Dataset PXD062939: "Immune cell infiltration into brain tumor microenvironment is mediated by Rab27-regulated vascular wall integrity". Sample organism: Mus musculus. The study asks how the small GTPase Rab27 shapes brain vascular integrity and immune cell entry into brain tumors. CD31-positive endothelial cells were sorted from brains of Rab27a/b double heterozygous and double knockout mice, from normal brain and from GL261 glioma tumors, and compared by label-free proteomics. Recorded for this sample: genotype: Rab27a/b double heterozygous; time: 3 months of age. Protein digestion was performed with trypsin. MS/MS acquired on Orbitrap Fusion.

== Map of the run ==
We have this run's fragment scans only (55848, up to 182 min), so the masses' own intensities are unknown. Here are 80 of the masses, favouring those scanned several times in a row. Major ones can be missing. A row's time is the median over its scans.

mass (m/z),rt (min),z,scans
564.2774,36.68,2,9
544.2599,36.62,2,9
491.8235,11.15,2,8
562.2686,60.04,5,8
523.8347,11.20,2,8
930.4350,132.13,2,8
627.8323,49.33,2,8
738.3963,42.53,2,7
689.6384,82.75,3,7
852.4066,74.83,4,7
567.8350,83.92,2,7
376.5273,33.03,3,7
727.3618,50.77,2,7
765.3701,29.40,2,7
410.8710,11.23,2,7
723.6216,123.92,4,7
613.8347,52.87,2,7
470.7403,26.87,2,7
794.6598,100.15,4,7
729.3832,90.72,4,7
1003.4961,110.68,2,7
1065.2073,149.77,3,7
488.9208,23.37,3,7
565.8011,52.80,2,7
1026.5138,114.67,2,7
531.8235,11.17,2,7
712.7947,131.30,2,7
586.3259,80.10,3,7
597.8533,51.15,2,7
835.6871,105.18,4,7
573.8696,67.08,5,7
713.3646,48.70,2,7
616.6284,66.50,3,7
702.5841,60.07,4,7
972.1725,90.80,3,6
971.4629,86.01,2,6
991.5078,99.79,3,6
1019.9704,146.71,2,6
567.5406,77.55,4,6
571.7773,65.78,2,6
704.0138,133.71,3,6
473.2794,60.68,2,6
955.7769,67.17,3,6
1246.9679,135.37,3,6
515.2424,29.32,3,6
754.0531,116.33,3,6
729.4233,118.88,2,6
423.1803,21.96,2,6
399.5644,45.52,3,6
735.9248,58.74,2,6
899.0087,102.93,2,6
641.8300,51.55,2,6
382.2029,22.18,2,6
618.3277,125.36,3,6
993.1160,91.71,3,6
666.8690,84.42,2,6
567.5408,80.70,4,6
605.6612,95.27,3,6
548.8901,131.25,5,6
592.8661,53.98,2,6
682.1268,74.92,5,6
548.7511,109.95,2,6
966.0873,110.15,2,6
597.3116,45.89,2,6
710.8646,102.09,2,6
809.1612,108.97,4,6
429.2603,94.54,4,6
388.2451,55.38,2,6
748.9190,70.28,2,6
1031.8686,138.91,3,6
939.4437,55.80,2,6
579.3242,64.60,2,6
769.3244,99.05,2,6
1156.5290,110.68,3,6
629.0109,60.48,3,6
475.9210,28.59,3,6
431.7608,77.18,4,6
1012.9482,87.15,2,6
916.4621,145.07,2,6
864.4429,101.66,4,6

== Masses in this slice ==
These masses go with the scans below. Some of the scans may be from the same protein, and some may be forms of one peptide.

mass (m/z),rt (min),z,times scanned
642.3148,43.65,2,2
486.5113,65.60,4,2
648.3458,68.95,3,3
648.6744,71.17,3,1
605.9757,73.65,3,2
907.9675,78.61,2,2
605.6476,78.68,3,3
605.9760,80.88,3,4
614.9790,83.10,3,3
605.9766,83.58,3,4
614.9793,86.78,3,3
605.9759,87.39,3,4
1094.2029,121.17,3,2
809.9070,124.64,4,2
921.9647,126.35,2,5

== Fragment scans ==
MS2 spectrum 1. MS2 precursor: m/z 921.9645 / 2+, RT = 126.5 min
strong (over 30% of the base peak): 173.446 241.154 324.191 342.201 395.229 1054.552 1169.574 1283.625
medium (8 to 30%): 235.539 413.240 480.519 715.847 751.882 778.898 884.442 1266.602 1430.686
Top candidate: [Formyl]-VITAFNDDLNHLDSLK
Reliability: low, 40%
Also possible: something else [low, 60%]
Assigned peaks: 395.23 is b4-H2O, 324.19 is b3-H2O, 1283.63 is y11, 342.20 is b3, 1054.55 is y9, 241.15 is b2, 1169.57 is y10, 1430.69 is y12, 413.24 is b4, 715.85 is y12 2+, 1266.60 is y11-NH3

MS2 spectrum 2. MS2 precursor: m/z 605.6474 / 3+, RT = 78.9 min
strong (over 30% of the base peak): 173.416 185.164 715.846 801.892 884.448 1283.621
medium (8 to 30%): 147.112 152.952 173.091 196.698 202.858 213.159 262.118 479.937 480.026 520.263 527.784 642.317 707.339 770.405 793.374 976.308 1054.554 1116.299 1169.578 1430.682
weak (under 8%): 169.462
Top candidate: VITAFNDDLNHLDSLK
Reliability: fairly high, 90%
Assigned peaks: 185.16 is a2, 715.85 is y12 2+, 801.89 is y14 2+, 1283.62 is y11, 1054.55 is y9, 213.16 is b2, 1169.58 is y10, 147.11 is y1, 642.32 is y11 2+, 1430.68 is y12, 793.37 is y14-NH3 2+, 527.78 is y9 2+, 262.12 is internal-FN, 707.34 is y12-NH3 2+, 173.09 is internal-TA

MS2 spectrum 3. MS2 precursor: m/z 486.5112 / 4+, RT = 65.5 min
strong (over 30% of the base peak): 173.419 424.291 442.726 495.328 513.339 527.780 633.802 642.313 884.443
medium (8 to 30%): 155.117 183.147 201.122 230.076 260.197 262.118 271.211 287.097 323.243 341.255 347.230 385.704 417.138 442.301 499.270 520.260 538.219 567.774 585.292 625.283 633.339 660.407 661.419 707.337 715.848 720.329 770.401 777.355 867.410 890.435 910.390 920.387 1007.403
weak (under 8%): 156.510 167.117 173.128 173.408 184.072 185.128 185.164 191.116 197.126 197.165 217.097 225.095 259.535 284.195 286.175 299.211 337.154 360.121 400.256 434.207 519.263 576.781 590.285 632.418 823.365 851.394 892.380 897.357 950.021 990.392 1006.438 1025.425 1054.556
Against scan 2, the neutral mass is about 128.10 Da heavier. The peaks in common include that scan's y9, y9 2+, y11 2+ and y12 2+. Moved by the same mass: that scan's b2 to 341.26 (b3 here).
Top candidate: KVITAFNDDLNHLDSLK
Reliability: high, 99%
Assigned peaks: 513.34 is b5, 527.78 is y9 2+, 633.80 is y11-NH3 2+, 424.29 is b4-H2O, 495.33 is b5-H2O, 642.31 is y11 2+, 585.29 is y10 2+, 230.08 is internal-ND, 707.34 is y12-NH3 2+, 660.41 is b6, 260.20 is y2, 347.23 is y3, 323.24 is b3-H2O, 341.26 is b3, 442.30 is b4, 262.12 is internal-FN, 715.85 is y12 2+, 201.12 is internal-SL, 286.18 is internal-ITA, 1054.56 is y9, 576.78 is y10-NH3 2+, 519.26 is y9-NH3 2+, 173.13 is internal-SL-CO

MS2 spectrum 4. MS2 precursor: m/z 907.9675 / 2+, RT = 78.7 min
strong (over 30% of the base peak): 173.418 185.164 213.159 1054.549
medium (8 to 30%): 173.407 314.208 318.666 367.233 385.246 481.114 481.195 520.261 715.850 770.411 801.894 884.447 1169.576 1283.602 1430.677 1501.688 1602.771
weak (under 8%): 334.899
The same neutral mass as scan 2, at another charge and at about the same time. The peaks in common include that scan's b2, y9, y10, y11, y12, y12 2+ and y14 2+.
Top candidate: VITAFNDDLNHLDSLK
Reliability: fairly high, 90%
Assigned peaks: 185.16 is a2, 1054.55 is y9, 213.16 is b2, 1283.60 is y11, 314.21 is b3, 801.89 is y14 2+, 1602.77 is y14, 1430.68 is y12, 367.23 is b4-H2O, 1169.58 is y10, 385.25 is b4, 715.85 is y12 2+

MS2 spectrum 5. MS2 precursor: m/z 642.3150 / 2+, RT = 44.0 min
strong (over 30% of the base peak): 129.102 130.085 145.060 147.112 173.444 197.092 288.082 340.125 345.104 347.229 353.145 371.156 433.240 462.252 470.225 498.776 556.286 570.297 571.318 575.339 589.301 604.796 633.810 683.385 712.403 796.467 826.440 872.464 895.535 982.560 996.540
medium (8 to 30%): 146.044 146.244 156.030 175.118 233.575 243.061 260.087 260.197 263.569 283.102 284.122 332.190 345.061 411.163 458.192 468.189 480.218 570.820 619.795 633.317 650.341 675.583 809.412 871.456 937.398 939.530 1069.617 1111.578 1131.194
Top candidate: NDDLNHLDSLK
Reliability: high, 99%
Assigned peaks: 147.11 is y1, 826.44 is y7, 345.10 is b3, 129.10 is y1-H2O, 347.23 is y3, 633.81 is precursor-NH3 2+, 130.09 is y1-NH3, 462.25 is y4, 712.40 is y6, 575.34 is y5, 809.41 is y7-NH3, 633.32 is precursor-H2O 2+, 480.22 is internal-DLNH, 939.53 is y8, 458.19 is b4, 937.40 is b8, 260.20 is y2

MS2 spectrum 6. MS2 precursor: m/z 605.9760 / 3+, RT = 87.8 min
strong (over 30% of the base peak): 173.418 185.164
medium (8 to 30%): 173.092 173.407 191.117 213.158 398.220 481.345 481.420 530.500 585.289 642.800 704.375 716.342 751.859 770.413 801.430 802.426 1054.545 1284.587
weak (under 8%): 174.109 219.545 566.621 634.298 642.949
Relative to scan 4, the neutral mass is about 0.99 Da heavier. The peaks in common include scan 4's b2 and y9. Moved by the same mass, divided by the ion's charge: scan 4's y11 to 1284.59, y12 2+ to 716.34.
Top candidate: VITAFN[Deamidated]DDLNHLDSLK
Reliability: fairly high, 90%
Assigned peaks: 185.16 is a2, 716.34 is y12 2+, 1054.55 is y9, 1284.59 is y11, 642.80 is y11 2+, 213.16 is b2, 751.86 is y13 2+, 585.29 is y10 2+, 634.30 is y11-NH3 2+

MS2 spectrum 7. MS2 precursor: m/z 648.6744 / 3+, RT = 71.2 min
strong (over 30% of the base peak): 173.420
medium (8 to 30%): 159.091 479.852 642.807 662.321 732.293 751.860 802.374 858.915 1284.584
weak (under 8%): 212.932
Top candidate: KVITAFN[Deamidated]DDLNHLDSLK
Reliability: low, 40%
Also possible: KVITAFNDDLN[Deamidated]HLDSLK [very low, 35%]; something else [very low, 25%]
Same sequence; the site is what is uncertain.
Assigned peaks for the first candidate: 1284.58 is y11, 802.37 is y14 2+, 751.86 is y13 2+, 858.92 is y15 2+, 642.81 is y11 2+

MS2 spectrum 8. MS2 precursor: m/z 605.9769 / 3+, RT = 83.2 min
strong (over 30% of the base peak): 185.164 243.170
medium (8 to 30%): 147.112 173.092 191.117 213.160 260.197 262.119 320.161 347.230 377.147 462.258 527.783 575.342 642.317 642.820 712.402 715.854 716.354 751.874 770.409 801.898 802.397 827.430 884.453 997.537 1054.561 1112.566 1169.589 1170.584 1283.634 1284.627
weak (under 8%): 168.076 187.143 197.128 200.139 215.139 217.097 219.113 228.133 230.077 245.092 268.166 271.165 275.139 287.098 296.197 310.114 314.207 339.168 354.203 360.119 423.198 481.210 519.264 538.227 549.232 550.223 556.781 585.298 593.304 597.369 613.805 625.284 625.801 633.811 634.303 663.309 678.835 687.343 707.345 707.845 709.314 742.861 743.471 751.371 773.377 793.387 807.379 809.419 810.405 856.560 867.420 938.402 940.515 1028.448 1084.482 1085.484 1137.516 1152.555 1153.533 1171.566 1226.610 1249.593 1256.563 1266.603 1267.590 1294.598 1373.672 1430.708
Top candidate: VITAFNDDLNHLDSLK isolated at M+1
Reliability: medium, 70%
Also possible: VITAFNDDLN[Deamidated]HLDSLK [very low, 5%]; something else [very low, 25%]
Assigned peaks for the first candidate: 185.16 is a2, 243.17 is y2-NH3, 716.35 is y12 2+ isotope, 213.16 is b2, 715.85 is y12 2+, 173.09 is internal-TA, 347.23 is y3, 147.11 is y1, 802.40 is y14 2+ isotope, 1054.56 is y9, 462.26 is y4, 1284.63 is y11 isotope, 575.34 is y5, 712.40 is y6, 801.90 is y14 2+, 642.82 is y11 2+ isotope, 1283.63 is y11, 751.87 is y13 2+ isotope, 1170.58 is y10 isotope, 1169.59 is y10, 262.12 is internal-FN, 642.32 is y11 2+, 377.15 is internal-FND, 191.12 is internal-AF-CO, 260.20 is y2, 527.78 is y9 2+, 320.16 is internal-TAF, 793.39 is y14-NH3 2+, 230.08 is internal-ND, 1266.60 is y11-NH3, 707.85 is y12-NH3 2+ isotope, 1430.71 is y12, 707.35 is y12-NH3 2+, 197.13 is internal-IT-H2O, 585.30 is y10 2+, 296.20 is b3-H2O, 314.21 is b3, 633.81 is y11-NH3 2+, 219.11 is internal-AF, 215.14 is internal-IT, 1152.56 is y10-NH3, 751.37 is y13 2+, 809.42 is y7-NH3, 187.14 is internal-IT-CO, 200.14 is internal-LN-CO, 519.26 is y9-NH3 2+, 742.86 is y13-NH3 2+, 228.13 is internal-LN

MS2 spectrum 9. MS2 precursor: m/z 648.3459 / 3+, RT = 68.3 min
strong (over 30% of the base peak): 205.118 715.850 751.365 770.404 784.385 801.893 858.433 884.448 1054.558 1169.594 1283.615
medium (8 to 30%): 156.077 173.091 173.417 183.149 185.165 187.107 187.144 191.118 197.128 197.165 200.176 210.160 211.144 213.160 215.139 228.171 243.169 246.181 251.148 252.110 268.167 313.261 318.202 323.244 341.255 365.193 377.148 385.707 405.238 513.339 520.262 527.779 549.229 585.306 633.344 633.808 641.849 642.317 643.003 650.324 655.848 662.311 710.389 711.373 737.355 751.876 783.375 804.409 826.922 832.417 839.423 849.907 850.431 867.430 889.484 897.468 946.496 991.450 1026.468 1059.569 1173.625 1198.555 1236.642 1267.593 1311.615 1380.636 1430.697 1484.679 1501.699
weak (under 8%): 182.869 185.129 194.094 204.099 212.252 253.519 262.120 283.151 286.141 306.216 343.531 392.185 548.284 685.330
Same neutral mass as scan 3, in a different charge state, but 3 min later. Recurring here: that scan's b3, b5, y9, y9 2+, y11 2+ and y12 2+.
Top candidate: KVITAFNDDLNHLDSLK
Reliability: fairly high, 90%
Assigned peaks: 801.89 is y14 2+, 1054.56 is y9, 715.85 is y12 2+, 1283.62 is y11, 858.43 is y15 2+, 751.37 is y13 2+, 1169.59 is y10, 228.17 is b2, 341.26 is b3, 1430.70 is y12, 210.16 is b2-H2O, 211.14 is b2-NH3, 365.19 is internal-LNH, 513.34 is b5, 527.78 is y9 2+, 200.18 is a2, 377.15 is internal-FND, 633.81 is y11-NH3 2+, 323.24 is b3-H2O, 889.48 is b8, 849.91 is y15-NH3 2+, 243.17 is y2-NH3, 313.26 is a3, 1484.68 is y13-NH3, 642.32 is y11 2+

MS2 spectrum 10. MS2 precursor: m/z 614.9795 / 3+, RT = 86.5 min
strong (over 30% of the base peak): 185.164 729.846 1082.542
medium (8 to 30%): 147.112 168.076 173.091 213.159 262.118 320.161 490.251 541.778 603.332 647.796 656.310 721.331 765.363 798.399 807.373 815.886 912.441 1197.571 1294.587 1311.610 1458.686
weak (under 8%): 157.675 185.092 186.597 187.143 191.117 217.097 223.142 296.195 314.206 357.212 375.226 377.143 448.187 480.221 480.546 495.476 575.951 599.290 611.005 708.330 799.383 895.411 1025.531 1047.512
Compared with scan 4, the neutral mass is about 28.00 Da heavier. Recurring here: scan 4's b2 and b3. Shifted by that mass, divided by the ion's charge: scan 4's y9 to 1082.54, y10 to 1197.57, y11 to 1311.61, y12 to 1458.69, y12 2+ to 729.85.
Top candidate: VITAFNDDLNHLDS[Formyl]LK
Reliability: fairly high, 90%
Assigned peaks: 185.16 is a2, 729.85 is y12 2+, 1082.54 is y9, 815.89 is y14 2+, 213.16 is b2, 1311.61 is y11, 1197.57 is y10, 490.25 is y4, 656.31 is y11 2+, 173.09 is internal-TA, 765.36 is y13 2+, 603.33 is y5, 147.11 is y1, 721.33 is y12-NH3 2+, 541.78 is y9 2+, 1294.59 is y11-NH3, 807.37 is y14-NH3 2+, 1458.69 is y12, 647.80 is y11-NH3 2+, 320.16 is internal-TAF, 262.12 is internal-FN, 296.20 is b3-H2O, 599.29 is y10 2+, 375.23 is y3, 377.14 is internal-FND, 314.21 is b3, 480.22 is internal-DLNH, 357.21 is y3-H2O

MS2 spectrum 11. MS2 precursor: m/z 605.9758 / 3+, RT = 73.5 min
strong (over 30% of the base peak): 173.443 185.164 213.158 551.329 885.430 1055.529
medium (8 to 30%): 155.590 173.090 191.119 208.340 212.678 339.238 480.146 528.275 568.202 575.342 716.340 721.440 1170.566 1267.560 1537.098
Against scan 4, this peptide measures about 0.99 Da heavier. The peaks in common include that scan's b2. Moved by the same mass, divided by the ion's charge: that scan's y9 to 1055.53, y10 to 1170.57, y12 2+ to 716.34.
Top candidate: VITAFNDDLN[Deamidated]HLDSLK
Reliability: medium, 80%
Also possible: something else [very low, 20%]
Assigned peaks: 185.16 is a2, 213.16 is b2, 1055.53 is y9, 575.34 is y5, 716.34 is y12 2+, 528.28 is y9 2+, 1170.57 is y10, 1267.56 is y11-NH3, 173.09 is internal-TA

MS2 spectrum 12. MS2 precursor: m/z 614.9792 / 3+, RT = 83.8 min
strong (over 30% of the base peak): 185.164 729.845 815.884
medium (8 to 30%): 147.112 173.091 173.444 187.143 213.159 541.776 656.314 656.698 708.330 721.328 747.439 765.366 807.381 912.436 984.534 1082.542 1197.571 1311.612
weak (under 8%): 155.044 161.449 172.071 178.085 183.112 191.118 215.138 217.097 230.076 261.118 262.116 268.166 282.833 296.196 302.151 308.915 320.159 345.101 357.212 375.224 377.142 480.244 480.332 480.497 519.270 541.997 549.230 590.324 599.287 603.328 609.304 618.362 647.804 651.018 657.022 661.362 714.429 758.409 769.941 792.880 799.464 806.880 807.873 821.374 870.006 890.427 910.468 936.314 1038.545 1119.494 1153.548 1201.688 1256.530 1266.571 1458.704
Same precursor as scan 10, but 3 min earlier. The peaks in common include that scan's y9 2+, y10, y10 2+, y11, y11 2+, y12 2+, y13 2+ and y14 2+.
Top candidate: VITAFNDDLNHLDS[Formyl]LK
Reliability: fairly high, 90%
Assigned peaks: 185.16 is a2, 729.85 is y12 2+, 815.88 is y14 2+, 213.16 is b2, 1082.54 is y9, 173.09 is internal-TA, 765.37 is y13 2+, 807.38 is y14-NH3 2+, 656.31 is y11 2+, 147.11 is y1, 1311.61 is y11, 541.78 is y9 2+, 1197.57 is y10, 187.14 is internal-IT-CO, 721.33 is y12-NH3 2+, 375.22 is y3, 599.29 is y10 2+, 377.14 is internal-FND, 357.21 is y3-H2O, 320.16 is internal-TAF, 262.12 is internal-FN, 806.88 is y14-H2O 2+, 345.10 is internal-NDD, 230.08 is internal-ND, 609.30 is precursor-NH3 3+, 302.15 is internal-TAF-H2O, 603.33 is y5, 215.14 is internal-IT, 647.80 is y11-NH3 2+, 296.20 is b3-H2O

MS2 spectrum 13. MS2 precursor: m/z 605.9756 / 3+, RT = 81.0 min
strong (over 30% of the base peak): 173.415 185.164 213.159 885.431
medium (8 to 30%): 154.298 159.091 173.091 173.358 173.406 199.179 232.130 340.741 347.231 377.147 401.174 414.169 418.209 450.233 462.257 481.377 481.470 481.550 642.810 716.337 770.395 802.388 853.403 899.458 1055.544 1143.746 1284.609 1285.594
Same precursor as scan 6, but 7 min earlier. A modification may sit on another residue here, which would move the fragments between the two sites. The peaks in common include scan 6's b2, y11, y11 2+ and y12 2+.
Top candidate: VITAFNDDLN[Deamidated]HLDSLK
Reliability: medium, 70%
Also possible: VITAFN[Deamidated]DDLNHLDSLK [very low, 15%]; something else [very low, 15%]
Same sequence; the site is what is uncertain.
Assigned peaks for the first candidate: 185.16 is a2, 213.16 is b2, 716.34 is y12 2+, 1055.54 is y9, 642.81 is y11 2+, 1284.61 is y11, 802.39 is y14 2+, 462.26 is y4, 347.23 is y3, 377.15 is internal-FND

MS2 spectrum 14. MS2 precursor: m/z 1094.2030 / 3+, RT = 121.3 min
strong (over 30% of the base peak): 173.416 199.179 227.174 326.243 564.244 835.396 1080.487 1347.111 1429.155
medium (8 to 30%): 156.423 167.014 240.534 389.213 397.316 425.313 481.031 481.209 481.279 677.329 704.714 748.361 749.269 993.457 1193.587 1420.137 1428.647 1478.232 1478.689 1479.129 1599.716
Top candidate: no peptide assigned

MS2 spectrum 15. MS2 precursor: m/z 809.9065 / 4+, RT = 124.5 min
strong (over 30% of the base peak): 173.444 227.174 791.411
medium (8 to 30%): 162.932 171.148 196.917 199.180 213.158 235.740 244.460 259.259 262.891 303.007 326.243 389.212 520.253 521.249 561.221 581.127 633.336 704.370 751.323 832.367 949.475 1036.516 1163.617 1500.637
Top candidate: LLVVYPWTQRYFDSFGDLSSASAIMGNAK
Reliability: fairly high, 90%
Assigned peaks: 227.17 is b2, 791.41 is y8, 389.21 is y4, 326.24 is b3, 199.18 is a2, 520.25 is y5, 633.34 is y6, 1036.52 is y11, 949.48 is y10, 704.37 is y7, 213.16 is internal-LV

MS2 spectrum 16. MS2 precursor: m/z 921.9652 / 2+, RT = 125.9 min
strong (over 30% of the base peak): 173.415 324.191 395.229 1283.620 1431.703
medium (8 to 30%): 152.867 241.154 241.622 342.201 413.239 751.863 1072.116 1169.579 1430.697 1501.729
Top candidate: [Formyl]-VITAFNDDLNHLDSLK
Reliability: low, 40%
Also possible: something else [low, 60%]
Assigned peaks: 324.19 is b3-H2O, 395.23 is b4-H2O, 1283.62 is y11, 241.15 is b2, 342.20 is b3, 413.24 is b4, 1169.58 is y10, 1430.70 is y12, 1501.73 is y13

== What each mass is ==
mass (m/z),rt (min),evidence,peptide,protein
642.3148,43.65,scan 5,NDDLNHLDSLK,a variant or close relative of Hbb-bs
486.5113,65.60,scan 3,KVITAFNDDLNHLDSLK,a variant or close relative of Hbb-bs
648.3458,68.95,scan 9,KVITAFNDDLNHLDSLK,a variant or close relative of Hbb-bs
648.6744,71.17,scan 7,KVITAFN[Deamidated]DDLNHLDSLK (only a guess),"a variant or close relative of Hbb-bs, if the peptide is right"
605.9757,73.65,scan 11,VITAFNDDLN[Deamidated]HLDSLK (uncertain),"a variant or close relative of Hbb-bs, if the peptide is right"
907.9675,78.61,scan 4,VITAFNDDLNHLDSLK,a variant or close relative of Hbb-bs
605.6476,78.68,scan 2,VITAFNDDLNHLDSLK,a variant or close relative of Hbb-bs
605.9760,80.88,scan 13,VITAFNDDLN[Deamidated]HLDSLK (site uncertain),a variant or close relative of Hbb-bs
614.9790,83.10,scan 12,VITAFNDDLNHLDS[Formyl]LK,a variant or close relative of Hbb-bs
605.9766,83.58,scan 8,VITAFNDDLNHLDSLK isolated at M+1 (uncertain),"a variant or close relative of Hbb-bs, if the peptide is right"
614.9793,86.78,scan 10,VITAFNDDLNHLDS[Formyl]LK,a variant or close relative of Hbb-bs
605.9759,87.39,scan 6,VITAFN[Deamidated]DDLNHLDSLK,a variant or close relative of Hbb-bs
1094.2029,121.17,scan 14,unknown,-
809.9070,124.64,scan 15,LLVVYPWTQRYFDSFGDLSSASAIMGNAK,Hbb-bs
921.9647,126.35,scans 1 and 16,[Formyl]-VITAFNDDLNHLDSLK (only a guess),"a variant or close relative of Hbb-bs, if the peptide is right"

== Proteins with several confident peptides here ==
- Scans 2, 3, 4, 5, 6, 9, 10, 12, 13 and 15: 4 peptides of Beta-globin (Hbb-bs, A8DUK4) or of its close relatives. Scans 1, 7, 8, 11 and 16 may belong here too.